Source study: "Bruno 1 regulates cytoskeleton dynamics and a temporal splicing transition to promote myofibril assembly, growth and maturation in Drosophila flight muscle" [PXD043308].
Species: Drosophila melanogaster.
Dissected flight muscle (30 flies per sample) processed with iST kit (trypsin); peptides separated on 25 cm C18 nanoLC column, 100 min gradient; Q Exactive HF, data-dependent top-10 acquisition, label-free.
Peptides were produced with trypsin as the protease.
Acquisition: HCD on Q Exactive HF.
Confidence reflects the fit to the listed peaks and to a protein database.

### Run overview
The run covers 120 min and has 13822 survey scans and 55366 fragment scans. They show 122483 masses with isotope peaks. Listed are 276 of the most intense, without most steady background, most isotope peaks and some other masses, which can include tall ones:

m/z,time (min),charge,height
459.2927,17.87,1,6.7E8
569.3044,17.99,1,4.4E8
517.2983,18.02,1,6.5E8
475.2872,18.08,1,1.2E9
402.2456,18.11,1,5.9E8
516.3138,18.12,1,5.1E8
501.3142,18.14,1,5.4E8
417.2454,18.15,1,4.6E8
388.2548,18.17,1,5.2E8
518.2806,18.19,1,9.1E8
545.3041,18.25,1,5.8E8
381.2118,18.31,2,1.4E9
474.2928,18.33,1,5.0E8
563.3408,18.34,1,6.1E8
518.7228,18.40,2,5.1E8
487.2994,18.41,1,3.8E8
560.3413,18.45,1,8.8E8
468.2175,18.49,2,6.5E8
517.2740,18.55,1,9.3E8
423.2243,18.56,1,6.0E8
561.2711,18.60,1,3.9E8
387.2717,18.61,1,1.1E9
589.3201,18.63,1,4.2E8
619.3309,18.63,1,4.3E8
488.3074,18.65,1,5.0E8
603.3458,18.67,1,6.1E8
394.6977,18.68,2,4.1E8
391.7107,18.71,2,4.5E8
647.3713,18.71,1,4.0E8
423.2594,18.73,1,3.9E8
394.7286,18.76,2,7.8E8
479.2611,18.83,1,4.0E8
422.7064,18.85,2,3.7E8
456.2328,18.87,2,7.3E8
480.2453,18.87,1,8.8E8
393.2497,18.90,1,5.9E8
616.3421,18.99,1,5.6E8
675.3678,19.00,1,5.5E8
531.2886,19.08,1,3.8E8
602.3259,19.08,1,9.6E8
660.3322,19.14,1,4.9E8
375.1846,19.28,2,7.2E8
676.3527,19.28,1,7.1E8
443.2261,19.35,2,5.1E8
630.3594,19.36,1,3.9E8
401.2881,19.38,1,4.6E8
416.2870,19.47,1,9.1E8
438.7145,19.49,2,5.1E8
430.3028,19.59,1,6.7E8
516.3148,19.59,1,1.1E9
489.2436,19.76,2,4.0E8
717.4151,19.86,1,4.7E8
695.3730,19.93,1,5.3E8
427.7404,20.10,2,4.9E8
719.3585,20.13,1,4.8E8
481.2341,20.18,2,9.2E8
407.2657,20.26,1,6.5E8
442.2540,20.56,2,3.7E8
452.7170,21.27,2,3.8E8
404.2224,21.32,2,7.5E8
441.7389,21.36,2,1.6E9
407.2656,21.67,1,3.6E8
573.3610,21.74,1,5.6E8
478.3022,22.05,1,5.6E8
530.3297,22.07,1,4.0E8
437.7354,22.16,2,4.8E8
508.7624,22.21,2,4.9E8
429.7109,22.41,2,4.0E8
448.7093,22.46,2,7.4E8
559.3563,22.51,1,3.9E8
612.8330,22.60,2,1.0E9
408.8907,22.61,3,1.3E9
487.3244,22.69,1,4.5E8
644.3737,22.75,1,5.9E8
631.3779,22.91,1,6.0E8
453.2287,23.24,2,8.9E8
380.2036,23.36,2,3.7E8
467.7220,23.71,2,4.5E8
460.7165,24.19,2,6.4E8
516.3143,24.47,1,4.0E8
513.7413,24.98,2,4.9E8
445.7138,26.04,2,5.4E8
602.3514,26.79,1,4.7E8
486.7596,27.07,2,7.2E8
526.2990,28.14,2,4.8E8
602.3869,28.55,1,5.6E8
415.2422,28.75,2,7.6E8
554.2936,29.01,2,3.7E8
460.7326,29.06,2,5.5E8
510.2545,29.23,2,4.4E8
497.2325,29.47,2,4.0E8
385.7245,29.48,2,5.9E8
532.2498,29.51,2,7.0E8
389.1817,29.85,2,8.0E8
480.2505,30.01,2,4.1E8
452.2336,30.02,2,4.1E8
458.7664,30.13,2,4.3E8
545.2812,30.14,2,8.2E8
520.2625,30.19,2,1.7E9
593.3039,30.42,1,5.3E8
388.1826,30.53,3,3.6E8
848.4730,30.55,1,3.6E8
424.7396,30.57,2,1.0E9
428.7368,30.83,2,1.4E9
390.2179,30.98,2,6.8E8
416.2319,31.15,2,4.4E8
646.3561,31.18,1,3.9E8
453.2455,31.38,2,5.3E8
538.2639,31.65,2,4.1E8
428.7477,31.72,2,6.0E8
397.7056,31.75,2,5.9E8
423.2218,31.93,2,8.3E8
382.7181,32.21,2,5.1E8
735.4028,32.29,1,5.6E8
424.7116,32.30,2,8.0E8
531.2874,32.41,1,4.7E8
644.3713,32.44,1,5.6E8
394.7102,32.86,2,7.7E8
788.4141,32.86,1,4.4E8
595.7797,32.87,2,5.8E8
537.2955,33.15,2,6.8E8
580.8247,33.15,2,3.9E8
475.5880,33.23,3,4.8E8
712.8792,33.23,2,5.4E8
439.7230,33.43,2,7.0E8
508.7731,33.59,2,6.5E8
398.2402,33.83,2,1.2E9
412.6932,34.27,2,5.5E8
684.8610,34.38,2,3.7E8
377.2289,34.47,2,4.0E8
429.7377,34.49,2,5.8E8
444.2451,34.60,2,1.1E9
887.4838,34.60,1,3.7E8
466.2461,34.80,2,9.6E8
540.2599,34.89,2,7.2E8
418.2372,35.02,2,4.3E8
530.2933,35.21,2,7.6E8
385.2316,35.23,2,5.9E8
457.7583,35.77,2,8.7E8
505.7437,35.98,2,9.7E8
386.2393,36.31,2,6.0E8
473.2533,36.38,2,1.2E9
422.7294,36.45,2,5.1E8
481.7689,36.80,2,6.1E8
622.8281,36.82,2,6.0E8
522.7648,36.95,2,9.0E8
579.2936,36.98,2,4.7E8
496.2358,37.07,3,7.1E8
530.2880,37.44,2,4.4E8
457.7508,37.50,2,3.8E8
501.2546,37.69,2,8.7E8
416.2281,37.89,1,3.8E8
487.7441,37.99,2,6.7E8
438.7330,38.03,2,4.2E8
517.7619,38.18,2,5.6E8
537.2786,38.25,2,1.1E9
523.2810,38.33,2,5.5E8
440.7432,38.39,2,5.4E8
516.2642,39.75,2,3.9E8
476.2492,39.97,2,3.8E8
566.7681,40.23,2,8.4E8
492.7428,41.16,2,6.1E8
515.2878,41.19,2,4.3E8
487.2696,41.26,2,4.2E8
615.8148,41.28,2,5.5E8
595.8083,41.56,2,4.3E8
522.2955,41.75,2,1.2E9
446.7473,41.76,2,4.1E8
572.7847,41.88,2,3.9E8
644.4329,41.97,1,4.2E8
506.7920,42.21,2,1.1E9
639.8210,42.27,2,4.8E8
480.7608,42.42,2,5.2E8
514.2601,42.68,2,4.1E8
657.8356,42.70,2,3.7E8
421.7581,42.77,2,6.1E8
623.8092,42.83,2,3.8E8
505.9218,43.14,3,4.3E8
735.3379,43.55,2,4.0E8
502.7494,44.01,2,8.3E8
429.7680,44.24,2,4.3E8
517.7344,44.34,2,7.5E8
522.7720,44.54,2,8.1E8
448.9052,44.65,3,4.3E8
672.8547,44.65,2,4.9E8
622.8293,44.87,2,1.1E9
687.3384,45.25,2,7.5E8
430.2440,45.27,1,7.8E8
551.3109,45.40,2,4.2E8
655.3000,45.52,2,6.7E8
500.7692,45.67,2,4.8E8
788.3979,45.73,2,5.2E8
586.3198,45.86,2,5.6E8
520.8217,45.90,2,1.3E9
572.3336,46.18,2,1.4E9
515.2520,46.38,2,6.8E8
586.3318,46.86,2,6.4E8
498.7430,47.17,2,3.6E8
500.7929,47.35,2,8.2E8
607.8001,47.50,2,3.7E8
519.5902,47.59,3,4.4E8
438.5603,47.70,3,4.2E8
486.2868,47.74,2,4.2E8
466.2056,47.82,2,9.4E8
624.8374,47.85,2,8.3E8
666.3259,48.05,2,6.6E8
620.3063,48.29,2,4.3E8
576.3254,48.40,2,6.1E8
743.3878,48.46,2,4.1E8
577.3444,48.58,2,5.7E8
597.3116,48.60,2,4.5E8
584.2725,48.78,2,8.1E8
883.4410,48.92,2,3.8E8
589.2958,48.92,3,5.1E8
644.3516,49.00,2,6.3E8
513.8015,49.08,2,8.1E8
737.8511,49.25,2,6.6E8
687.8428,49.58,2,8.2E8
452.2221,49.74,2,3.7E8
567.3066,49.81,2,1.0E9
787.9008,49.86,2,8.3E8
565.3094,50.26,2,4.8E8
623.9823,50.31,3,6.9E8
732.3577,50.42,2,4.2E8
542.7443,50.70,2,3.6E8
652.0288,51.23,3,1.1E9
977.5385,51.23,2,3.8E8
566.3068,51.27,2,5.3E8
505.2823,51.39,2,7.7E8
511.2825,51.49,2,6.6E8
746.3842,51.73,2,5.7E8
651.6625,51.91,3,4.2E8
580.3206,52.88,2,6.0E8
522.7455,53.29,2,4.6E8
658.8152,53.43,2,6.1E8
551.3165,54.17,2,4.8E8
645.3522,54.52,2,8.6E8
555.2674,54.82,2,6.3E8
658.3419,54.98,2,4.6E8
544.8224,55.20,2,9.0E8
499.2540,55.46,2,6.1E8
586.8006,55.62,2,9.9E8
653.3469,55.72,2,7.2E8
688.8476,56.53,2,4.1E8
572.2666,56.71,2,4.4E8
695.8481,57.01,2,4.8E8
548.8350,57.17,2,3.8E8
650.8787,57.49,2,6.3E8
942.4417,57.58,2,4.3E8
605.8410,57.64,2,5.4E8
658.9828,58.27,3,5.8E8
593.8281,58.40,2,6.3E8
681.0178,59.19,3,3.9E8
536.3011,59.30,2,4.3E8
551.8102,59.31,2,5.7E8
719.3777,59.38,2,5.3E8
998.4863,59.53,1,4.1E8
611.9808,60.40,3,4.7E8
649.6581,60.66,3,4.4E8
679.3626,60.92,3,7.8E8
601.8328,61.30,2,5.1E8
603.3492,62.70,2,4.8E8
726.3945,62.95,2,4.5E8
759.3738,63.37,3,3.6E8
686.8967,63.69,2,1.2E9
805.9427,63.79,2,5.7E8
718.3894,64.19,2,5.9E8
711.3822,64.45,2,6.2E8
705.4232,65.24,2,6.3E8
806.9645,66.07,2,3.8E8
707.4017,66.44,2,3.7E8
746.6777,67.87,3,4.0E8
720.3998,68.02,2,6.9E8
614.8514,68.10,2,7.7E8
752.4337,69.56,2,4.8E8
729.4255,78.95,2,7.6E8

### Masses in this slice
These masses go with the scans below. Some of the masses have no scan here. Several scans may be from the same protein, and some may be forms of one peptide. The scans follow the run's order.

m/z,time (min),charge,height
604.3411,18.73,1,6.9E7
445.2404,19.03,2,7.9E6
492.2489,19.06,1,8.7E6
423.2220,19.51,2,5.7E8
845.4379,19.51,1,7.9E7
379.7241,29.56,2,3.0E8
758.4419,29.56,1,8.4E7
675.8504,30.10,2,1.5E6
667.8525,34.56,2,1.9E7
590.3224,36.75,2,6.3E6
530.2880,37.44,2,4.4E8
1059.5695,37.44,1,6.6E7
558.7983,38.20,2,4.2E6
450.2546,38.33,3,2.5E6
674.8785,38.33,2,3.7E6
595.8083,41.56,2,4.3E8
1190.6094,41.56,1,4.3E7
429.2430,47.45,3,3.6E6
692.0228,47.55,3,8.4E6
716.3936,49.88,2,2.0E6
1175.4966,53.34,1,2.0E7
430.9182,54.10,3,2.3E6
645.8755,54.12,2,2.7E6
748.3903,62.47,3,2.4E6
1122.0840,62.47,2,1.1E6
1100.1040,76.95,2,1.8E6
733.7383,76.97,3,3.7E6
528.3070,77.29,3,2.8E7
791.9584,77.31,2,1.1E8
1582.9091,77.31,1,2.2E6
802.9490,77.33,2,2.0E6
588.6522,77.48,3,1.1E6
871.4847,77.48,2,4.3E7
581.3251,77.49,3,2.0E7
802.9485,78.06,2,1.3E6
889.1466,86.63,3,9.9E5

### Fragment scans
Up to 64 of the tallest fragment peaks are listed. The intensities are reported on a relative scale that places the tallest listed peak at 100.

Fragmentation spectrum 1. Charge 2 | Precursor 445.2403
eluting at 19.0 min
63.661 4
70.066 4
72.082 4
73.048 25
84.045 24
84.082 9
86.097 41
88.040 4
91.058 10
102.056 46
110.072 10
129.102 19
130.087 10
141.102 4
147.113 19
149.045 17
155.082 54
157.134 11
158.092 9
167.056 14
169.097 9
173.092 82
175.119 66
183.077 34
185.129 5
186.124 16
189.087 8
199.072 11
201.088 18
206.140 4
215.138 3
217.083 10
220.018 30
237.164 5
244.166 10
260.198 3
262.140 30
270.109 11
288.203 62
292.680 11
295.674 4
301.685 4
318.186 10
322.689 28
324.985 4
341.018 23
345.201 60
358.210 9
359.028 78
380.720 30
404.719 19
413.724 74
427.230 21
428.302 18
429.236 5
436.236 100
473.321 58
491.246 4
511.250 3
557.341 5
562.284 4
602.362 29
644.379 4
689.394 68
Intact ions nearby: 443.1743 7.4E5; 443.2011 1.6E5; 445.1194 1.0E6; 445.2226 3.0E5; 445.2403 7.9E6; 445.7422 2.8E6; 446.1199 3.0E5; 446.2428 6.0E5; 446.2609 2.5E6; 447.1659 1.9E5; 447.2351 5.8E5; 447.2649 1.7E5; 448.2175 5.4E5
Candidates, best first:
1) EASEK(cam)LR (confidence 0.75)
Source protein: ATP synthase subunit O, mitochondrial (ATPsynO, Q24439), if the peptide is right
Peak annotations: [(436.24, "precursor-H2O++"), (173.09, "a2"), (689.39, "y5"), (175.12, "y1"), (288.20, "y2"), (345.20, "y5++"), (473.32, "y3"), (102.06, "a1"), (86.10, "imm L/I"), (183.08, "b2-H2O"), (380.72, "y6++"), (602.36, "y4"), (84.05, "imm E-H2O"), (201.09, "b2"), (270.11, "b3-H2O"), (292.68, "y4-H2O++"), (199.07, "internal SE-H2O"), (217.08, "internal SE"), (158.09, "y1-NH3"), (189.09, "internal SE-CO"), (301.69, "y4++")]

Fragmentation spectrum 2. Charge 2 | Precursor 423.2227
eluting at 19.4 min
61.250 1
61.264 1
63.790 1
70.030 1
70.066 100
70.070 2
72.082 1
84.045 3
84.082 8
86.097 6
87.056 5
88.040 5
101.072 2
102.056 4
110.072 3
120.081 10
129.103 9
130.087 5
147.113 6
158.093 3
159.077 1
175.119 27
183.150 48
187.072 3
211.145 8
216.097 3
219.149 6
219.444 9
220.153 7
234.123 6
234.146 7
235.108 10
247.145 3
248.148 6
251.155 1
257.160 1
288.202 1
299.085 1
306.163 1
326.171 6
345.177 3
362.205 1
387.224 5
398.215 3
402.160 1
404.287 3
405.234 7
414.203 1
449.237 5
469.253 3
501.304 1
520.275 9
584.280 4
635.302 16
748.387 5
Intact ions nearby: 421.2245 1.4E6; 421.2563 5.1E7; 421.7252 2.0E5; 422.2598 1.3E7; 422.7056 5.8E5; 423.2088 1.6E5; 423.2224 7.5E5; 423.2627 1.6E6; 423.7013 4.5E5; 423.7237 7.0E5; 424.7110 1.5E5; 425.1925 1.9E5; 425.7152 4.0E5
Candidates, best first:
1) PLDASQSK (confidence 0.99)
Source protein: ATP synthase subunit O, mitochondrial (ATPsynO, Q24439)
Peak annotations: [(70.07, "imm P"), (183.15, "a2"), (635.30, "y6"), (520.28, "y5"), (129.10, "y1-H2O"), (211.15, "b2"), (84.08, "imm K-NH3"), (234.15, "y2"), (147.11, "y1"), (326.17, "b3"), (86.10, "imm L/I"), (748.39, "y7"), (449.24, "y4"), (130.09, "y1-NH3"), (88.04, "imm D"), (187.07, "internal DA"), (84.05, "imm Q-NH3"), (345.18, "y3-NH3"), (216.10, "internal SQ"), (101.07, "imm Q"), (362.21, "y3"), (159.08, "internal AS")]

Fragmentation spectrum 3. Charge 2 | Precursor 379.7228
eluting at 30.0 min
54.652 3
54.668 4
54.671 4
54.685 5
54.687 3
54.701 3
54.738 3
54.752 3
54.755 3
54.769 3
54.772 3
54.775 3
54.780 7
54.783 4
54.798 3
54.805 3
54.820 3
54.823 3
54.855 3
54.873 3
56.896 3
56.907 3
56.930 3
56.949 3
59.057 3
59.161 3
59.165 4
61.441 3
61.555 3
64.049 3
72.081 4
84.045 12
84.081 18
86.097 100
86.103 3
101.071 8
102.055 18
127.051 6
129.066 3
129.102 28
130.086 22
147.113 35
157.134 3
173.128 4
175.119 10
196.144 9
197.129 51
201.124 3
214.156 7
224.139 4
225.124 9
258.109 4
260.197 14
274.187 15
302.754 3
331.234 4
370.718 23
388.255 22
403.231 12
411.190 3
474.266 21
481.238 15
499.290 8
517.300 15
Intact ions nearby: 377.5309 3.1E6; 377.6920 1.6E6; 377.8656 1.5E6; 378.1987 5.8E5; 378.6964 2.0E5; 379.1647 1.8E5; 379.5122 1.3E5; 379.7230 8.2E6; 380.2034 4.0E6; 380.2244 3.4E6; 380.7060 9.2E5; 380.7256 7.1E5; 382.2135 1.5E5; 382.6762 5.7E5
Candidates, best first:
1) QLEGALK (confidence 0.95)
Source protein: ATP synthase subunit O, mitochondrial (ATPsynO, Q24439)
Peak annotations: [(86.10, "imm L/I"), (147.11, "y1"), (129.10, "y1-H2O"), (370.72, "precursor-H2O++"), (388.26, "y4"), (130.09, "y1-NH3"), (102.06, "imm E"), (84.08, "imm K-NH3"), (517.30, "y5"), (481.24, "b5-H2O"), (260.20, "y2"), (84.05, "imm E-H2O"), (225.12, "b2-NH3"), (101.07, "a1"), (499.29, "y5-H2O"), (214.16, "a2"), (258.11, "internal EGA"), (224.14, "b2-H2O"), (331.23, "y3"), (411.19, "b4-NH3"), (129.07, "internal GA")]

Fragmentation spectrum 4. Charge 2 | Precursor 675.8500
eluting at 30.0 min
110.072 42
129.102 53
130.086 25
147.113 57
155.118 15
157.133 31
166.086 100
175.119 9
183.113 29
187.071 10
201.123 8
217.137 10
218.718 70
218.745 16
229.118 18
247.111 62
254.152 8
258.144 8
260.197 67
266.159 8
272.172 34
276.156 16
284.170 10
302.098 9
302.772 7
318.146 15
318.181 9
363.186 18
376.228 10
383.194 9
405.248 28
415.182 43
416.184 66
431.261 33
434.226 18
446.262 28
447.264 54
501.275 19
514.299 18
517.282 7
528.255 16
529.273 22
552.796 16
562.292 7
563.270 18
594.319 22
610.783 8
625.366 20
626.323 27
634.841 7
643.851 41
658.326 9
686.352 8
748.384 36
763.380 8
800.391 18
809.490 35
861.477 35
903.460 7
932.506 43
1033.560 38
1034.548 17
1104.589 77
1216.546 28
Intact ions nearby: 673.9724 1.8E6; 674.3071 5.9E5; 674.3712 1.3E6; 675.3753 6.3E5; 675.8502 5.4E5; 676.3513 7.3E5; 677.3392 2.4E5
Candidates, best first:
1) VM(ox)ATALK(cam)EASEK (confidence 0.75)
Source protein: ATP synthase subunit O, mitochondrial (ATPsynO, Q24439), if the peptide is right
Peak annotations: [(1104.59, "y10"), (247.11, "b2"), (147.11, "y1"), (129.10, "y1-H2O"), (932.51, "y8"), (643.85, "precursor-CH4SO++"), (1033.56, "y9"), (748.38, "y6"), (861.48, "y7"), (183.11, "b2-CH4SO"), (626.32, "y11++"), (130.09, "y1-NH3"), (594.32, "y11-CH4SO++"), (529.27, "b10-H2O++"), (363.19, "y3"), (563.27, "y5"), (434.23, "y4"), (552.80, "y10++"), (276.16, "y2"), (318.15, "b3"), (258.14, "y2-H2O"), (254.15, "b3-CH4SO"), (517.28, "y9++")]

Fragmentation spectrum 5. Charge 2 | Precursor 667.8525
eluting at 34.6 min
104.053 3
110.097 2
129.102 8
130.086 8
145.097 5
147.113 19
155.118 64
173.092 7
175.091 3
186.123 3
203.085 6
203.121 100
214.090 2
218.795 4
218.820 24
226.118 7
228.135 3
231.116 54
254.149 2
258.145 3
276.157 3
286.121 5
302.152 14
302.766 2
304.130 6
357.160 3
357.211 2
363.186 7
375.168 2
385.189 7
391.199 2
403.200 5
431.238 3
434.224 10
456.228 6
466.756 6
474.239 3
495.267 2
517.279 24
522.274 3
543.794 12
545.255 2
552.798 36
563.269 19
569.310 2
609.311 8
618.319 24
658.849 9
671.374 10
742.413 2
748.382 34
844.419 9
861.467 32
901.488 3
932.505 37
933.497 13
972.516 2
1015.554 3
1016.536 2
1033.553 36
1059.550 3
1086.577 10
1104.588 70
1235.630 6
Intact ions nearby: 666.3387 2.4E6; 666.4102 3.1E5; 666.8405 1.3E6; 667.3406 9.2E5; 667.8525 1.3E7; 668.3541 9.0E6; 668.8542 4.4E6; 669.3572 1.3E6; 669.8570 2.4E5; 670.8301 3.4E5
Candidates, best first:
1) VMATALK(cam)EASEK (confidence 0.75)
Source protein: ATP synthase subunit O, mitochondrial (ATPsynO, Q24439), if the peptide is right
Peak annotations: [(203.12, "a2"), (1104.59, "y10"), (231.12, "b2"), (932.51, "y8"), (1033.55, "y9"), (552.80, "y10++"), (748.38, "y6"), (861.47, "y7"), (618.32, "y11++"), (517.28, "y9++"), (563.27, "y5"), (147.11, "y1"), (302.15, "b3"), (543.79, "y10-H2O++"), (434.22, "y4"), (1086.58, "y10-H2O"), (658.85, "precursor-H2O++"), (129.10, "y1-H2O"), (609.31, "y11-H2O++"), (130.09, "y1-NH3"), (173.09, "internal AT"), (363.19, "y3"), (385.19, "b4-H2O"), (1235.63, "y11"), (203.09, "internal MA"), (466.76, "y8++"), (456.23, "b5-H2O"), (304.13, "internal MAT"), (403.20, "b4"), (145.10, "internal AT-CO"), (286.12, "internal MAT-H2O"), (276.16, "y2"), (474.24, "b5"), (901.49, "b8"), (1059.55, "b10"), (104.05, "imm M"), (258.15, "y2-H2O"), (431.24, "y7++"), (175.09, "internal MA-CO"), (972.52, "b9"), (545.26, "y5-H2O"), (357.21, "internal ATAL"), (375.17, "internal MATA"), (569.31, "b6-H2O")]

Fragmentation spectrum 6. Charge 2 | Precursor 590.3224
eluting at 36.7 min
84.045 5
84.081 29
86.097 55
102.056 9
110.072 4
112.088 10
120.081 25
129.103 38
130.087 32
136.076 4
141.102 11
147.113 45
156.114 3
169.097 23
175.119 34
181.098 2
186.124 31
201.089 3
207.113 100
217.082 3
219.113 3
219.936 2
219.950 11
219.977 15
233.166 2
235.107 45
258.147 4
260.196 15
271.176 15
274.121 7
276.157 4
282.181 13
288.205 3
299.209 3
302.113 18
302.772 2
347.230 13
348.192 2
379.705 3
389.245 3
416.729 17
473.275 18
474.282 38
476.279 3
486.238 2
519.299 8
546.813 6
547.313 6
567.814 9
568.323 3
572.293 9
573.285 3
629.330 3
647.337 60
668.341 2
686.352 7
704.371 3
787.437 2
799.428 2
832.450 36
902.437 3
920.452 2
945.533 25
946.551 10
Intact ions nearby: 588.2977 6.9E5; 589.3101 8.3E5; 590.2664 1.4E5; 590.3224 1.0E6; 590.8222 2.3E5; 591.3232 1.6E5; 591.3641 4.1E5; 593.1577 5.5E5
Candidates, best first:
1) SFLK(cam)GNESLK (confidence 0.75)
Source protein: ATP synthase subunit O, mitochondrial (ATPsynO, Q24439), if the peptide is right
Peak annotations: [(207.11, "a2"), (647.34, "y6"), (86.10, "imm L/I"), (147.11, "y1"), (235.11, "b2"), (129.10, "y1-H2O"), (832.45, "y7"), (130.09, "y1-NH3"), (84.08, "imm K-NH3"), (945.53, "y8"), (120.08, "imm F"), (473.28, "y8++"), (416.73, "y7++"), (260.20, "y2"), (347.23, "y3"), (102.06, "imm E"), (686.35, "b6-H2O"), (547.31, "y9++ iso1"), (546.81, "y9++"), (84.05, "imm E-H2O"), (704.37, "b6"), (217.08, "internal ES"), (573.29, "y5-NH3"), (299.21, "internal LK(cam)"), (902.44, "b8-H2O"), (476.28, "y4"), (629.33, "y6-H2O"), (920.45, "b8"), (348.19, "b3")]

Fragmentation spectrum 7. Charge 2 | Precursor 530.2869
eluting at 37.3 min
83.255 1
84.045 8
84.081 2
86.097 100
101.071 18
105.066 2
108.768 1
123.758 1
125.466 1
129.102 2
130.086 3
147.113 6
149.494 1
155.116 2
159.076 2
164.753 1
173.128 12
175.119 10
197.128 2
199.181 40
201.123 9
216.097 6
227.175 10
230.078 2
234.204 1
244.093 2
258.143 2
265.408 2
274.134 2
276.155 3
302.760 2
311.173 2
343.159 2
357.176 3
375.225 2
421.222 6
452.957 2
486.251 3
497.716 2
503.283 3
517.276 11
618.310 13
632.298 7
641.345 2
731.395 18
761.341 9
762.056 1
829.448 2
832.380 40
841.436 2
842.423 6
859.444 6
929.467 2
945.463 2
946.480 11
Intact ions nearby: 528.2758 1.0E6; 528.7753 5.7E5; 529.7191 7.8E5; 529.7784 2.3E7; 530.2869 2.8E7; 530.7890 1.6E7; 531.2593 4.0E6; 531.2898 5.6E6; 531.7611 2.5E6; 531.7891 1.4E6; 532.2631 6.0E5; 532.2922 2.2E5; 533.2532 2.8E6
Candidates, best first:
1) LSQLDQVEK (confidence 0.99)
Source protein: ATP synthase subunit O, mitochondrial (ATPsynO, Q24439)
Peak annotations: [(86.10, "imm L/I"), (731.40, "y6"), (101.07, "imm Q"), (618.31, "y5"), (173.13, "a2"), (946.48, "y8"), (201.12, "b2"), (84.05, "imm E-H2O"), (842.42, "y7-NH3"), (147.11, "y1"), (421.22, "y7-H2O++"), (859.44, "y7"), (216.10, "internal SQ"), (503.28, "y4"), (276.16, "y2"), (486.25, "y4-NH3"), (130.09, "y1-NH3"), (357.18, "internal QLD"), (244.09, "internal DQ"), (311.17, "b3-H2O"), (129.10, "y1-H2O"), (84.08, "imm K-NH3"), (258.14, "y2-H2O"), (375.23, "y3"), (343.16, "internal DQV"), (841.44, "y7-H2O"), (929.47, "y8-NH3")]

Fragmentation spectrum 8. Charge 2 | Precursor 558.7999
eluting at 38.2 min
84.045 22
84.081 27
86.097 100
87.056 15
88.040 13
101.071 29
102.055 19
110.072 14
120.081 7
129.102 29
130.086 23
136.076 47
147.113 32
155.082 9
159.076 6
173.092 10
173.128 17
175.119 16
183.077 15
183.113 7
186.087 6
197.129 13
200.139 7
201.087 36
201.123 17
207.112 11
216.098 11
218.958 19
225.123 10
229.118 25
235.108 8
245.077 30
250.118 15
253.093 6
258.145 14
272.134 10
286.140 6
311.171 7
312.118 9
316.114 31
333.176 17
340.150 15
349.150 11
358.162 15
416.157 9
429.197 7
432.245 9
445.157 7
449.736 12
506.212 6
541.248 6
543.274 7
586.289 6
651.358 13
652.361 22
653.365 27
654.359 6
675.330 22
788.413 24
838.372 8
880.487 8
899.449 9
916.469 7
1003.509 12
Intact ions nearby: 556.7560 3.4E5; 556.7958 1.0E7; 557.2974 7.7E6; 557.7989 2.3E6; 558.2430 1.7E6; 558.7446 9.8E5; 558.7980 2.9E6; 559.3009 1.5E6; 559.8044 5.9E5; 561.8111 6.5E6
Against scan 7, this peptide measures about 57.03 Da heavier. Shared peaks include scan 7's b2 and y1. Shifted by that mass: scan 7's y2 to 333.18, y3 to 432.25, y5 to 675.33, y6 to 788.41, y7 to 916.47.
Candidates, best first:
1) LSQLDQVE(cam)K (confidence 0.75)
Source protein: ATP synthase subunit O, mitochondrial (ATPsynO, Q24439), if the peptide is right
Peak annotations: [(86.10, "imm L/I"), (147.11, "y1"), (101.07, "imm Q"), (129.10, "y1-H2O"), (84.08, "imm K-NH3"), (788.41, "y6"), (130.09, "y1-NH3"), (675.33, "y5"), (84.05, "imm Q-NH3"), (333.18, "y2"), (173.13, "a2"), (201.12, "b2"), (88.04, "imm D"), (449.74, "y7-H2O++"), (1003.51, "y8"), (899.45, "y7-NH3"), (432.25, "y3"), (183.11, "b2-H2O"), (916.47, "y7"), (311.17, "b3-H2O"), (543.27, "y4-NH3")]

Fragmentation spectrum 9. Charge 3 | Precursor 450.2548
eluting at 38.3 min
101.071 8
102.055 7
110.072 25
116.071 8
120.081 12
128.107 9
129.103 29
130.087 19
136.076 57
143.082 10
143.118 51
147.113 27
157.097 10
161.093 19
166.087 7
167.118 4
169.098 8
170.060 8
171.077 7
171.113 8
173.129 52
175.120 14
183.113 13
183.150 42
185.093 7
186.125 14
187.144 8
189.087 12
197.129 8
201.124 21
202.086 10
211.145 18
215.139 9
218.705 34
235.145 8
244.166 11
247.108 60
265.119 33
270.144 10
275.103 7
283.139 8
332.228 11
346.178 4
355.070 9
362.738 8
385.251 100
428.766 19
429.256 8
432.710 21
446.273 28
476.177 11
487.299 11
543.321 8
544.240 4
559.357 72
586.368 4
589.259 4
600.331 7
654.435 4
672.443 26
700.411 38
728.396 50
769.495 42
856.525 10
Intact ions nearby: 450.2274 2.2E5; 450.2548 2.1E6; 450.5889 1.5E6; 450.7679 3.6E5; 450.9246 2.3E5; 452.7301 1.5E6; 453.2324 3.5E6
Candidates, best first:
1) EYVTSPIINK(cam)K (confidence 0.90)
Source protein: ATP synthase subunit O, mitochondrial (ATPsynO, Q24439)
Peak annotations: [(385.25, "y6++"), (559.36, "y4"), (136.08, "imm Y"), (769.50, "y6"), (265.12, "a2"), (129.10, "y1-H2O"), (446.27, "y3"), (147.11, "y1"), (672.44, "y5"), (428.77, "y7++"), (130.09, "y1-NH3"), (332.23, "y2"), (856.53, "y7"), (275.10, "b2-H2O"), (102.06, "a1")]

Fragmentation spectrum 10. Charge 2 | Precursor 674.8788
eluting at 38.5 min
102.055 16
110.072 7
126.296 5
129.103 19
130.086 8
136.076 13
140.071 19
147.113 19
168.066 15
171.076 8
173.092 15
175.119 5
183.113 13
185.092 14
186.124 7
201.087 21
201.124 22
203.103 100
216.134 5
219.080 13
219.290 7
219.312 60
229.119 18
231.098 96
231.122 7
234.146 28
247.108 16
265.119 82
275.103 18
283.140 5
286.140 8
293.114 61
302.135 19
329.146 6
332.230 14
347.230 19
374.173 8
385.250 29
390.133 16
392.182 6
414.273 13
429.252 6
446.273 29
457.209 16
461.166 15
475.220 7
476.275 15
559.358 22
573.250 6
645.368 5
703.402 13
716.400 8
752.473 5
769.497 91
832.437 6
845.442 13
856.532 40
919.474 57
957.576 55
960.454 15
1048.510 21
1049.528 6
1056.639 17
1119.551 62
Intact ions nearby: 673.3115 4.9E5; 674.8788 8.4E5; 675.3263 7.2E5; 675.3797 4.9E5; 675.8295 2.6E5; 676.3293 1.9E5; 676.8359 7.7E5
The same neutral mass as scan 9, in a different charge state and at about the same time. Shared peaks include scan 9's y1, y2, y3, y4, y6, y6++ and y7.
Candidates, best first:
1) EYVTSPIINK(cam)K (confidence 0.90)
Source protein: ATP synthase subunit O, mitochondrial (ATPsynO, Q24439)
Peak annotations: [(769.50, "y6"), (265.12, "a2"), (293.11, "b2"), (957.58, "y8"), (856.53, "y7"), (446.27, "y3"), (385.25, "y6++"), (559.36, "y4"), (147.11, "y1"), (129.10, "y1-H2O"), (275.10, "b2-H2O"), (1056.64, "y9"), (102.06, "a1"), (332.23, "y2"), (136.08, "imm Y"), (286.14, "internal TSP"), (130.09, "y1-NH3"), (374.17, "b3-H2O"), (475.22, "b4-H2O"), (392.18, "b3"), (752.47, "y6-NH3")]

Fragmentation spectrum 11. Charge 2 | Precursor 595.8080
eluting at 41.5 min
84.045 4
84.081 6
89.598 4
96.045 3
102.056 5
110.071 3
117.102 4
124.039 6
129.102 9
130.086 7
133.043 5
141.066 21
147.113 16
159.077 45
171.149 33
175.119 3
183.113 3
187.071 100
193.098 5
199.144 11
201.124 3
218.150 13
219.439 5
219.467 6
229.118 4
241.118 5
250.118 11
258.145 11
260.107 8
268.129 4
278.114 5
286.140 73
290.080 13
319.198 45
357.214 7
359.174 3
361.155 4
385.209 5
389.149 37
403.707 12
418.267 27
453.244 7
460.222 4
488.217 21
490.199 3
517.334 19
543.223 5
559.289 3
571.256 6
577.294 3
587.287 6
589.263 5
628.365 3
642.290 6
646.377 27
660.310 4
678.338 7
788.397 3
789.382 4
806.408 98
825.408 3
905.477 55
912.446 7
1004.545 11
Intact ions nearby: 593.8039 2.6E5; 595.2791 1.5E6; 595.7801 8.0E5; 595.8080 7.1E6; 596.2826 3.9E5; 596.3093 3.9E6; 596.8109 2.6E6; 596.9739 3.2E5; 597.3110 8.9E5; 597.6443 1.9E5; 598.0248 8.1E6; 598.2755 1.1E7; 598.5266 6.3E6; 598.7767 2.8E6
Candidates, best first:
1) GEVVC(cam)EVVTAK (confidence 0.99)
Source protein: ATP synthase subunit O, mitochondrial (ATPsynO, Q24439)
Peak annotations: [(187.07, "b2"), (806.41, "y7"), (286.14, "b3"), (905.48, "y8"), (159.08, "a2"), (319.20, "y3"), (389.15, "internal VC(cam)E"), (171.15, "internal VV-CO"), (646.38, "y6"), (418.27, "y4"), (488.22, "internal EVVC(cam)"), (517.33, "y5"), (147.11, "y1"), (290.08, "internal C(cam)E"), (218.15, "y2"), (403.71, "y7++"), (1004.55, "y9"), (258.15, "a3"), (199.14, "internal VV"), (129.10, "y1-H2O"), (260.11, "internal VC(cam)"), (453.24, "y8++"), (357.21, "a4"), (130.09, "y1-NH3"), (84.08, "imm K-NH3"), (385.21, "b4"), (133.04, "imm C(cam)"), (102.06, "imm E"), (84.05, "imm E-H2O"), (229.12, "internal EV"), (789.38, "y7-NH3"), (268.13, "b3-H2O"), (201.12, "y2-NH3"), (788.40, "y7-H2O"), (359.17, "internal VVC(cam)"), (628.37, "y6-H2O")]

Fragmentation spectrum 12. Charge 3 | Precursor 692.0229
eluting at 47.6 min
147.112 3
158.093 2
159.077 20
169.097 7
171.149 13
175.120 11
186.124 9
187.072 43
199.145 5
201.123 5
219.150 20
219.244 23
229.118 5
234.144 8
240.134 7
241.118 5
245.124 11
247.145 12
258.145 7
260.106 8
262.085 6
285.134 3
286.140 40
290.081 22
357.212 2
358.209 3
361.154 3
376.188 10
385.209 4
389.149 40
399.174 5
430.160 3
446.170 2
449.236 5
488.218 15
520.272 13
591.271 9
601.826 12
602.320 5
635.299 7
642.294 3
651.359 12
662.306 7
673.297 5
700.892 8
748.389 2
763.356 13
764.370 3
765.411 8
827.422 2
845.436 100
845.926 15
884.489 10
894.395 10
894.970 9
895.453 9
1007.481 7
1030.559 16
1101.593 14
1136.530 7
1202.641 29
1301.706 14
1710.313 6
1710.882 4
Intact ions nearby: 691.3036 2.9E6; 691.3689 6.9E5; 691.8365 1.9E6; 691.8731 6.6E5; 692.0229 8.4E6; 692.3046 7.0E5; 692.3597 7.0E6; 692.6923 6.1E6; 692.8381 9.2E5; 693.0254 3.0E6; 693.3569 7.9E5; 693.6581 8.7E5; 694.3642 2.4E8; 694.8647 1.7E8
Against scan 11, the neutral mass is about 883.45 Da heavier. Shared peaks include scan 11's b2, b3, b4 and y1. Shifted by that mass, divided by the ion's charge: scan 11's y2 to 1101.59 (y10 here), y3 to 1202.64 (y11 here), y4 to 1301.71 (y12 here), y8++ to 894.97 (y16++ here).
Candidates, best first:
1) GEVVC(cam)EVVTAK(cam)PLDASQSK (confidence 0.75)
Source protein: ATP synthase subunit O, mitochondrial (ATPsynO, Q24439), if the peptide is right
Peak annotations: [(845.44, "y8"), (187.07, "b2"), (389.15, "internal VC(cam)E"), (286.14, "b3"), (1202.64, "y11"), (290.08, "internal C(cam)E"), (159.08, "a2"), (1030.56, "y9"), (488.22, "internal EVVC(cam)"), (1301.71, "y12"), (1101.59, "y10"), (520.27, "y5"), (171.15, "internal VV-CO"), (601.83, "y11++"), (651.36, "y12++"), (894.97, "y16++"), (260.11, "internal VC(cam)"), (700.89, "y13++"), (765.41, "y14++"), (234.14, "y2"), (258.15, "a3"), (635.30, "y6"), (262.09, "internal C(cam)E-CO"), (201.12, "internal VT"), (229.12, "internal EV"), (199.15, "internal VV"), (449.24, "y4"), (385.21, "b4"), (147.11, "y1"), (358.21, "internal TAK(cam)"), (748.39, "y7"), (827.42, "y8-H2O"), (357.21, "a4")]

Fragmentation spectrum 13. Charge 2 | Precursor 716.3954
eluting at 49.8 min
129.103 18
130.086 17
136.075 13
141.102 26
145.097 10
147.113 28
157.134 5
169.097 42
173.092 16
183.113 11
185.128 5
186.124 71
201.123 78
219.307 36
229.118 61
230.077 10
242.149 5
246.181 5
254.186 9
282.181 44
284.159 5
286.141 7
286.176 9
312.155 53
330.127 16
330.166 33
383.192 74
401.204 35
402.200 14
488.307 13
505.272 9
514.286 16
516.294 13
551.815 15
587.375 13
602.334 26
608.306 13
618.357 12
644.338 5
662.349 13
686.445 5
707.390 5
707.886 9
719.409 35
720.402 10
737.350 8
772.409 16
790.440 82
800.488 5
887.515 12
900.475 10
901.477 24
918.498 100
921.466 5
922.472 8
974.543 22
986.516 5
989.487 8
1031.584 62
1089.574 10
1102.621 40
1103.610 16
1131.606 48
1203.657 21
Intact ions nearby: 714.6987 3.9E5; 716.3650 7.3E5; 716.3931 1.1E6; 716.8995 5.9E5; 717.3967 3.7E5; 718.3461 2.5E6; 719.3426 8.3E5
Candidates, best first:
1) DLTALQATIRSDK (confidence 0.99)
Source protein: ATP synthase subunit O, mitochondrial (ATPsynO, Q24439)
Peak annotations: [(918.50, "y8"), (790.44, "y7"), (201.12, "a2"), (383.19, "b4-H2O"), (1031.58, "y9"), (229.12, "b2"), (312.16, "b3-H2O"), (1102.62, "y10"), (401.20, "b4"), (719.41, "y6"), (330.17, "b3"), (147.11, "y1"), (602.33, "y11++"), (901.48, "y8-NH3"), (1203.66, "y11"), (129.10, "y1-H2O"), (130.09, "y1-NH3"), (514.29, "b5"), (173.09, "internal TA"), (551.82, "y10++"), (516.29, "y9++"), (618.36, "y5"), (145.10, "internal TA-CO"), (707.89, "precursor-NH3++"), (505.27, "y4"), (286.18, "internal LTA"), (185.13, "internal AL"), (242.15, "internal LQ"), (707.39, "precursor-H2O++"), (157.13, "internal AL-CO")]

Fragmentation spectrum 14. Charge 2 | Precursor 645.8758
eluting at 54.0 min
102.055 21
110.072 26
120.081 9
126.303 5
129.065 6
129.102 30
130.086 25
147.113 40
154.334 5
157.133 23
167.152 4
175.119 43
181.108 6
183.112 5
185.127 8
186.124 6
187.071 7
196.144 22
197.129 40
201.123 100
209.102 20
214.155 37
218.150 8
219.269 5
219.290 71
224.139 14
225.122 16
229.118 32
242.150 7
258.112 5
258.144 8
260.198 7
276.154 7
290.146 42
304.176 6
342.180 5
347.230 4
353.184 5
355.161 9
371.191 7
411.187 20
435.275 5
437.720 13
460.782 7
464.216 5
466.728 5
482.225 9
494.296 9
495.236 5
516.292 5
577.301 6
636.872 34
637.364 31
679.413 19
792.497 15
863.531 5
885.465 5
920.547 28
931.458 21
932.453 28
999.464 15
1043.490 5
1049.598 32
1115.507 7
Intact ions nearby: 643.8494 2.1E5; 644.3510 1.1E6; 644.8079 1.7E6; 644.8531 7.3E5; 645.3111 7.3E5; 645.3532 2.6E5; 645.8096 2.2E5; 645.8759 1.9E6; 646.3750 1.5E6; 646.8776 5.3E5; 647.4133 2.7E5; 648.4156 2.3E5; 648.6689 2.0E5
Against scan 3, the neutral mass is about 532.31 Da heavier. The peaks in common include scan 3's y1 and y2. Moved by the same mass: that scan's y3 to 863.53 (y7 here), y4 to 920.55 (y8 here), y5 to 1049.60 (y9 here).
Candidates, best first:
1) QLEGALK(cam)SFLK (confidence 0.90)
Source protein: ATP synthase subunit O, mitochondrial (ATPsynO, Q24439)
Peak annotations: [(147.11, "y1"), (214.16, "a2"), (636.87, "precursor-H2O++"), (1049.60, "y9"), (637.36, "precursor-NH3++"), (129.10, "y1-H2O"), (920.55, "y8"), (130.09, "y1-NH3"), (102.06, "imm E"), (411.19, "b4-NH3"), (679.41, "y5"), (225.12, "b2-NH3"), (792.50, "y6"), (224.14, "b2-H2O"), (482.23, "b5-NH3"), (494.30, "y4"), (120.08, "imm F"), (260.20, "y2"), (242.15, "b2"), (371.19, "b3"), (460.78, "y8++"), (516.29, "y9-H2O++"), (353.18, "b3-H2O"), (863.53, "y7")]

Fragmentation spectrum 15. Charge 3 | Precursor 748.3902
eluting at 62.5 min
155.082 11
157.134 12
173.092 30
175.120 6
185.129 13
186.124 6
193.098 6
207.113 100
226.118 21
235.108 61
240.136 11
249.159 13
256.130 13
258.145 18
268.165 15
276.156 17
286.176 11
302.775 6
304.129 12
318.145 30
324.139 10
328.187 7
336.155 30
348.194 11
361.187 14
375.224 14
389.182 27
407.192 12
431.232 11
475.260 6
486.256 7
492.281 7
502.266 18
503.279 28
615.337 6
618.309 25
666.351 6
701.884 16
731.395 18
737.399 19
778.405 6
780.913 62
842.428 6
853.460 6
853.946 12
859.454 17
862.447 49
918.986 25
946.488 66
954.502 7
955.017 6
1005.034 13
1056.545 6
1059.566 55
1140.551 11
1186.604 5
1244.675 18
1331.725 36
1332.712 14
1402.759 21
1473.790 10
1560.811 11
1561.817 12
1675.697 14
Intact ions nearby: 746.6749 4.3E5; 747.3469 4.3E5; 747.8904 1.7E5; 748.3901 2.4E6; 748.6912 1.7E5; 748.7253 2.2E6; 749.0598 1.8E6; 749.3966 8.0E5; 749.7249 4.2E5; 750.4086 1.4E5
Compared with scan 7, the neutral mass is about 1183.59 Da heavier. Shared peaks include scan 7's y2, y3, y4, y5, y6, y7 and y8.
Candidates, best first:
1) YATALYSAASK(cam)LSQLDQVEK (confidence 0.90)
Source protein: ATP synthase subunit O, mitochondrial (ATPsynO, Q24439)
Peak annotations: [(207.11, "a2"), (946.49, "y8"), (780.91, "y14++"), (235.11, "b2"), (1059.57, "y9"), (862.45, "y15++"), (1331.73, "y11"), (336.16, "b3"), (173.09, "internal AT"), (318.15, "b3-H2O"), (503.28, "y4"), (389.18, "b4-H2O"), (618.31, "y5"), (918.99, "y16++"), (1402.76, "y12"), (737.40, "y13++"), (1244.68, "y10"), (258.15, "y2-H2O"), (502.27, "b5-H2O"), (731.40, "y6"), (276.16, "y2"), (859.45, "y7"), (701.88, "y12++"), (268.17, "internal TAL-H2O"), (375.22, "y3"), (1005.03, "y18++"), (185.13, "internal AL"), (853.95, "y15-NH3++"), (1561.82, "y14 iso1"), (157.13, "internal AL-CO"), (407.19, "b4"), (286.18, "internal TAL"), (155.08, "internal AT-H2O"), (348.19, "internal ALY"), (1560.81, "y14"), (1473.79, "y13"), (486.26, "y4-NH3"), (954.50, "y17++"), (666.35, "y11++"), (842.43, "y7-NH3")]

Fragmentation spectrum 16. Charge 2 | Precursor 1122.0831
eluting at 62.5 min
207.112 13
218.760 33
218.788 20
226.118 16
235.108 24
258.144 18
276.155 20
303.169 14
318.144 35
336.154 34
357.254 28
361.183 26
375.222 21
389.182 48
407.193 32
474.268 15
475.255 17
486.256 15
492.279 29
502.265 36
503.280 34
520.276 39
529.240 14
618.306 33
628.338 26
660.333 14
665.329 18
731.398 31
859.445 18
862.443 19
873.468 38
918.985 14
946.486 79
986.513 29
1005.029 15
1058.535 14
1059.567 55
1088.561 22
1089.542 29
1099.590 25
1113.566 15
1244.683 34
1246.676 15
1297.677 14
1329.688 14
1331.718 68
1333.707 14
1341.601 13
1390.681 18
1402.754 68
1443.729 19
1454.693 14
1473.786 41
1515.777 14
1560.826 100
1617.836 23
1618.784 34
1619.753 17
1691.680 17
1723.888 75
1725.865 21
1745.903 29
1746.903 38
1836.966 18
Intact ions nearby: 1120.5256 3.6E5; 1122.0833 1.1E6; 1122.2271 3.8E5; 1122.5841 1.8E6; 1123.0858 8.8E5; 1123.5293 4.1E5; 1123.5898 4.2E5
The same neutral mass as scan 15, at another charge and at about the same time. Shared peaks include scan 15's y10, y11, y12, y13, y14, y15++, y16++ and y18++.
Candidates, best first:
1) YATALYSAASK(cam)LSQLDQVEK (confidence 0.90)
Source protein: ATP synthase subunit O, mitochondrial (ATPsynO, Q24439)
Peak annotations: [(1560.83, "y14"), (946.49, "y8"), (1723.89, "y15"), (1402.75, "y12"), (1331.72, "y11"), (1059.57, "y9"), (389.18, "b4-H2O"), (1473.79, "y13"), (520.28, "b5"), (502.27, "b5-H2O"), (318.14, "b3-H2O"), (503.28, "y4"), (336.15, "b3"), (1244.68, "y10"), (618.31, "y5"), (407.19, "b4"), (731.40, "y6"), (492.28, "a5"), (235.11, "b2"), (375.22, "y3"), (276.16, "y2"), (862.44, "y15++"), (258.14, "y2-H2O"), (1836.97, "y16"), (665.33, "b6-H2O"), (859.45, "y7"), (1005.03, "y18++"), (1113.57, "precursor-NH3++"), (486.26, "y4-NH3"), (1297.68, "b12"), (918.99, "y16++"), (207.11, "a2")]

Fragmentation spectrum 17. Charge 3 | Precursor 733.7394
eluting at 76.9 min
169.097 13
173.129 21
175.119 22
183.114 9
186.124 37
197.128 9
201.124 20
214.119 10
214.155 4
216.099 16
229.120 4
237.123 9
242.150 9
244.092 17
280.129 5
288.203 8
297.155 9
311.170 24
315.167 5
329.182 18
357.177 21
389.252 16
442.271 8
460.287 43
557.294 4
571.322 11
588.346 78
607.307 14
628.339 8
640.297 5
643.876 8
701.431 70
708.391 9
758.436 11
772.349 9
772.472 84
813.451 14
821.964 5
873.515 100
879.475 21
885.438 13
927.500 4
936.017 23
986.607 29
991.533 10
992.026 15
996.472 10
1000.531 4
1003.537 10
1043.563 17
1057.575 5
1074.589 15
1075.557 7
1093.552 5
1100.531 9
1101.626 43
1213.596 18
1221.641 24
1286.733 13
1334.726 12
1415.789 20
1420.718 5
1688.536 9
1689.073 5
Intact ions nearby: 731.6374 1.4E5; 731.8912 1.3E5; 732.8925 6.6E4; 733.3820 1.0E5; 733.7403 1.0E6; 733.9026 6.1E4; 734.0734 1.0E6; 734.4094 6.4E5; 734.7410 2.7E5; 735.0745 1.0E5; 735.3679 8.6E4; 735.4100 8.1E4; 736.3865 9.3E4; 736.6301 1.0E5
Compared with scan 7, this peptide measures about 1139.64 Da heavier. The peaks in common include that scan's b2. Shifted by that mass: scan 7's y1 to 1286.73 (y11 here), y2 to 1415.79 (y12 here).
Candidates, best first:
1) LSQLDQVEK(cam)DLTALQATIR (confidence 0.90)
Source protein: ATP synthase subunit O, mitochondrial (ATPsynO, Q24439)
Peak annotations: [(873.52, "y8"), (772.47, "y7"), (588.35, "y5"), (701.43, "y6"), (460.29, "y4"), (1101.63, "y10"), (186.12, "y3-H2O++"), (986.61, "y9"), (311.17, "b3-H2O"), (936.02, "y16++"), (175.12, "y1"), (357.18, "internal QLD"), (173.13, "a2"), (879.48, "y15++"), (1415.79, "y12"), (201.12, "b2"), (329.18, "b3"), (1213.60, "b10"), (1043.56, "y18++"), (244.09, "internal DQ"), (216.10, "internal SQ"), (389.25, "y3"), (992.03, "y17-NH3++ iso1"), (607.31, "b10++"), (813.45, "y14-NH3++"), (1286.73, "y11"), (571.32, "y5-NH3"), (991.53, "y17-NH3++"), (708.39, "y12++"), (183.11, "b2-H2O"), (242.15, "internal QL"), (297.16, "internal EK(cam)-H2O"), (442.27, "b4"), (288.20, "y2"), (643.88, "y11++"), (821.96, "y14++"), (315.17, "internal EK(cam)"), (214.16, "internal QL-CO"), (229.12, "internal LD"), (927.50, "y16-NH3++"), (557.29, "b5")]

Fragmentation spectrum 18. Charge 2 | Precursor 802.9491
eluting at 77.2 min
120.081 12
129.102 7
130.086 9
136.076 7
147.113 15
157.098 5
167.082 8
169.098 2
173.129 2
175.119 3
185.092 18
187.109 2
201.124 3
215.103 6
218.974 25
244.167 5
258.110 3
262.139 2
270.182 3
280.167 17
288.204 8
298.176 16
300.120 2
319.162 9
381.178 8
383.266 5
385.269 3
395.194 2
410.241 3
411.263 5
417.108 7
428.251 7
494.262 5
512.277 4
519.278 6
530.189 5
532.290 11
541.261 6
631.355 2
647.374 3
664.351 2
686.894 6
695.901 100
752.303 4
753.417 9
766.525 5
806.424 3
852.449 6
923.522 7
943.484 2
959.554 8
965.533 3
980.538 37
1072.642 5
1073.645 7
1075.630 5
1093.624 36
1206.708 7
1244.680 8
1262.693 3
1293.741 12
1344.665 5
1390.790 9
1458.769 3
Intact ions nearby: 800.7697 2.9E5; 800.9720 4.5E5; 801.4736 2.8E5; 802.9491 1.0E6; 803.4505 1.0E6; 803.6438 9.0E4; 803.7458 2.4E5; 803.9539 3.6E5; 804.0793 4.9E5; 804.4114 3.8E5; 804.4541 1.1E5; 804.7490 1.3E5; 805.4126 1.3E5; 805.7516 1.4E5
Candidates, best first: no confident match

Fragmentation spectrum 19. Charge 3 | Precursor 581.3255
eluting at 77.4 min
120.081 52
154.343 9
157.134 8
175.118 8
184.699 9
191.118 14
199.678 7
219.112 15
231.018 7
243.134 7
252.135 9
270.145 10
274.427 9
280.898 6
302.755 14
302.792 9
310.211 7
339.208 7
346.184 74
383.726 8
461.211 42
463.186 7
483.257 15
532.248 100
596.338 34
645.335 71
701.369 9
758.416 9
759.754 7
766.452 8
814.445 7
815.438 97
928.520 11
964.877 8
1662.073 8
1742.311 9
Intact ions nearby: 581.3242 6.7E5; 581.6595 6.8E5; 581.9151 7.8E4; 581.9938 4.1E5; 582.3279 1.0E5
Candidates, best first:
1) FAPATVNLLGLLADNGR (confidence 0.99)
Source protein: ATP synthase subunit O, mitochondrial (ATPsynO, Q24439)
Peak annotations: [(532.25, "y5"), (815.44, "y8"), (346.18, "y3"), (645.34, "y6"), (120.08, "imm F"), (461.21, "y4"), (596.34, "internal PATVNL"), (483.26, "internal PATVN"), (219.11, "b2"), (191.12, "a2"), (928.52, "y9"), (270.15, "internal PAT"), (252.14, "internal PAT-H2O"), (701.37, "b7"), (758.42, "y7"), (175.12, "y1"), (814.45, "b8")]

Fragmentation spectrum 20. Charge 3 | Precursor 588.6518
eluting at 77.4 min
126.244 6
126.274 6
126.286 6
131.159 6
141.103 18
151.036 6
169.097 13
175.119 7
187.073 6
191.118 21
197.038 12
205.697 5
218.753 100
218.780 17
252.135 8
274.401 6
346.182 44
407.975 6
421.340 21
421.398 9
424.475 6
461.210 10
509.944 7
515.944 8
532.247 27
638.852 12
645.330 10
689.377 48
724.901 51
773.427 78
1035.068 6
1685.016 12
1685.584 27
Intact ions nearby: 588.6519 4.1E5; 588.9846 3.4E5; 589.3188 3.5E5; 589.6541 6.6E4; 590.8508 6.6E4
Candidates, best first: not identified

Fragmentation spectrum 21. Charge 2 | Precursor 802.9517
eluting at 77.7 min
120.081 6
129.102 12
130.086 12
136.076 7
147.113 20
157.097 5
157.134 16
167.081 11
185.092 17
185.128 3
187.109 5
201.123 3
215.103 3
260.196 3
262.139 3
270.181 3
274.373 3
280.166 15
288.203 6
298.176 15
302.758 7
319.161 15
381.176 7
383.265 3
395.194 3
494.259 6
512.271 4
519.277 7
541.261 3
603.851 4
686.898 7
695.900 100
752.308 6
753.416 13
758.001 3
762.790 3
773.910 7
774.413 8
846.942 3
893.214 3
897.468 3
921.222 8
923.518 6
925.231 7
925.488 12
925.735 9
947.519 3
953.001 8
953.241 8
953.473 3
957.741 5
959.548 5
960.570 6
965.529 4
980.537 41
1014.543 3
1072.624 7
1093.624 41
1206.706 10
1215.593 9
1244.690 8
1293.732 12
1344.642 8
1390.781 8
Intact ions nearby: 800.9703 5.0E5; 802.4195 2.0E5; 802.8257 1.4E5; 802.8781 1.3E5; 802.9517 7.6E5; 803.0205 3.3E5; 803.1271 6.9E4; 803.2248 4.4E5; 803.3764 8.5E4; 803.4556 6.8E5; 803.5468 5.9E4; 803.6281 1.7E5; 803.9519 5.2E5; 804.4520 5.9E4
Candidates, best first: unassigned

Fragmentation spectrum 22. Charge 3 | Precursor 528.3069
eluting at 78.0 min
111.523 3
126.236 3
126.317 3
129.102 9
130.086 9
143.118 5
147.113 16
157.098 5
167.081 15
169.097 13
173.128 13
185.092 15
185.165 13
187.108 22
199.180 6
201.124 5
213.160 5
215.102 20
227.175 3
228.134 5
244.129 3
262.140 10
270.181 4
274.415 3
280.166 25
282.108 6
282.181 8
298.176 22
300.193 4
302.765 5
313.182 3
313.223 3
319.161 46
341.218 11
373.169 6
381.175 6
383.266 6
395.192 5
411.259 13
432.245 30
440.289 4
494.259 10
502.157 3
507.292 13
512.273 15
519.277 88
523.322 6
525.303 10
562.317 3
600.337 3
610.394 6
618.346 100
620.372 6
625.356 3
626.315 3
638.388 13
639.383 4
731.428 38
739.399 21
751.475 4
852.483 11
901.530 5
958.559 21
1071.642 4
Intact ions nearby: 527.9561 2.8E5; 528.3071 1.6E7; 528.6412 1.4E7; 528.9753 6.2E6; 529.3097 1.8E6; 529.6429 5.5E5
Candidates, best first:
1) VDPSIIGGLIVSIGDK (confidence 0.99)
Source protein: ATP synthase subunit O, mitochondrial (ATPsynO, Q24439)
Peak annotations: [(618.35, "y6"), (519.28, "y5"), (319.16, "y3"), (731.43, "y7"), (432.25, "y4"), (280.17, "internal PSI-H2O"), (298.18, "internal PSI"), (187.11, "a2"), (958.56, "y10"), (739.40, "b8"), (215.10, "b2"), (147.11, "y1"), (185.09, "internal PS"), (167.08, "internal PS-H2O"), (512.27, "b5"), (173.13, "internal SI-CO"), (411.26, "internal PSII"), (185.17, "internal IV-CO"), (341.22, "internal IIGG"), (852.48, "b9"), (262.14, "y2"), (525.30, "internal PSIIGG"), (494.26, "b5-H2O"), (130.09, "y1-NH3"), (129.10, "y1-H2O"), (282.18, "internal IVS-H2O"), (373.17, "internal SIGD"), (199.18, "internal II-CO"), (381.18, "b4-H2O"), (383.27, "internal GLIV"), (157.10, "internal PS-CO"), (201.12, "internal SI"), (901.53, "y9"), (213.16, "internal IV"), (228.13, "internal IGG"), (1071.64, "y11"), (300.19, "internal IVS"), (244.13, "y2-H2O"), (600.34, "y6-H2O"), (625.36, "b6"), (227.18, "internal II")]

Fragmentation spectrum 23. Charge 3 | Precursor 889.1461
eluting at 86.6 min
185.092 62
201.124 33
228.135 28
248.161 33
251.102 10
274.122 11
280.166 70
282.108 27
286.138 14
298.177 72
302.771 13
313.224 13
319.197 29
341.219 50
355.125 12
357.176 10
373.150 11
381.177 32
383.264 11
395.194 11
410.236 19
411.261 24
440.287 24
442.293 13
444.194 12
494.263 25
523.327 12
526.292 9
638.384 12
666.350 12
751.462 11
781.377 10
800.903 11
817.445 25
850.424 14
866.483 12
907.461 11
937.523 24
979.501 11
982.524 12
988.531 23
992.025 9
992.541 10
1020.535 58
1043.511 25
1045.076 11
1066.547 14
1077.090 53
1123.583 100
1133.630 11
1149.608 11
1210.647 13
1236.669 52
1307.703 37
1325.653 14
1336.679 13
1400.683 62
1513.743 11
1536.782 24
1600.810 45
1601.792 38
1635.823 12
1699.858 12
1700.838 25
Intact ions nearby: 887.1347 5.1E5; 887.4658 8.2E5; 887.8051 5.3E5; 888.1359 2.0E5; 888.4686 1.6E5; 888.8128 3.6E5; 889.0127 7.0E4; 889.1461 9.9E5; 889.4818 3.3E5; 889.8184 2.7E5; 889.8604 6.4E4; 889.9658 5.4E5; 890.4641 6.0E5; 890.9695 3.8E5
Candidates, best first:
1) VDPSIIGGLIVSIGDK(cm)YVDM(ox)SIATK (confidence 0.35)
Source protein: ATP synthase subunit O, mitochondrial (ATPsynO, Q24439), if the peptide is right
Peak annotations: [(1601.79, "y14"), (248.16, "y2"), (381.18, "b4-H2O"), (319.20, "y3"), (494.26, "b5-H2O"), (1700.84, "y15"), (1043.51, "y9"), (666.35, "y6"), (907.46, "y16++"), (781.38, "y7"), (992.03, "b19-NH3++")]

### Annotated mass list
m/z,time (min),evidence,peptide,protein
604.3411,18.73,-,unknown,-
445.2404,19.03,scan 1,EASEK(cam)LR (uncertain),"ATPsynO, if the peptide is right"
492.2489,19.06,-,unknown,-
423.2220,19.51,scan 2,PLDASQSK,ATPsynO
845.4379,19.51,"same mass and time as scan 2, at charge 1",PLDASQSK,ATPsynO
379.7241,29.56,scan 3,QLEGALK,ATPsynO
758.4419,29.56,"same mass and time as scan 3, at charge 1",QLEGALK,ATPsynO
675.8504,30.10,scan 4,VM(ox)ATALK(cam)EASEK (uncertain),"ATPsynO, if the peptide is right"
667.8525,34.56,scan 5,VMATALK(cam)EASEK (uncertain),"ATPsynO, if the peptide is right"
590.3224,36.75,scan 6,SFLK(cam)GNESLK (uncertain),"ATPsynO, if the peptide is right"
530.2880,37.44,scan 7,LSQLDQVEK,ATPsynO
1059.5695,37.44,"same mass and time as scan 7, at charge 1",LSQLDQVEK,ATPsynO
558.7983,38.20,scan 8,LSQLDQVE(cam)K (uncertain),"ATPsynO, if the peptide is right"
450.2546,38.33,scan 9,EYVTSPIINK(cam)K,ATPsynO
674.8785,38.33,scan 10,EYVTSPIINK(cam)K,ATPsynO
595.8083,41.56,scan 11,GEVVC(cam)EVVTAK,ATPsynO
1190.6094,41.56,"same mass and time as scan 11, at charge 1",GEVVC(cam)EVVTAK,ATPsynO
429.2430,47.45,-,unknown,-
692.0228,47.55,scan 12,GEVVC(cam)EVVTAK(cam)PLDASQSK (uncertain),"ATPsynO, if the peptide is right"
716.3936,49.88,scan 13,DLTALQATIRSDK,ATPsynO
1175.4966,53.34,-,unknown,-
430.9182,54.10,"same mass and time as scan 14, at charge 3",QLEGALK(cam)SFLK,ATPsynO
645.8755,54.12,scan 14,QLEGALK(cam)SFLK,ATPsynO
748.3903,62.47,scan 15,YATALYSAASK(cam)LSQLDQVEK,ATPsynO
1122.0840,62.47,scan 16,YATALYSAASK(cam)LSQLDQVEK,ATPsynO
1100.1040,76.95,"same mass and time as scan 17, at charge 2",LSQLDQVEK(cam)DLTALQATIR,ATPsynO
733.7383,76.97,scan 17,LSQLDQVEK(cam)DLTALQATIR,ATPsynO
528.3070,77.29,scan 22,VDPSIIGGLIVSIGDK,ATPsynO
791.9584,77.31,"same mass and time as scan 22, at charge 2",VDPSIIGGLIVSIGDK,ATPsynO
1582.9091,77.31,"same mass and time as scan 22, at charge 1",VDPSIIGGLIVSIGDK,ATPsynO
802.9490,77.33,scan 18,unknown,-
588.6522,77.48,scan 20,unknown,-
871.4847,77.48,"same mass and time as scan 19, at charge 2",FAPATVNLLGLLADNGR,ATPsynO
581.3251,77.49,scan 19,FAPATVNLLGLLADNGR,ATPsynO
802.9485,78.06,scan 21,unknown,-
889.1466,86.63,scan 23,VDPSIIGGLIVSIGDK(cm)YVDM(ox)SIATK (only a guess),"ATPsynO, if the peptide is right"

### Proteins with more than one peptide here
- Scans 2, 3, 7, 9, 10, 11, 13, 14, 15, 16, 17, 19 and 22: 11 peptides of ATP synthase subunit O, mitochondrial (ATPsynO, Q24439). These scans cover residues 36-68, 72-82, 97-113, 133-162 and 173-188 of its 209 residues. Scans 1, 4, 5, 6, 8, 12 and 23 may belong here too.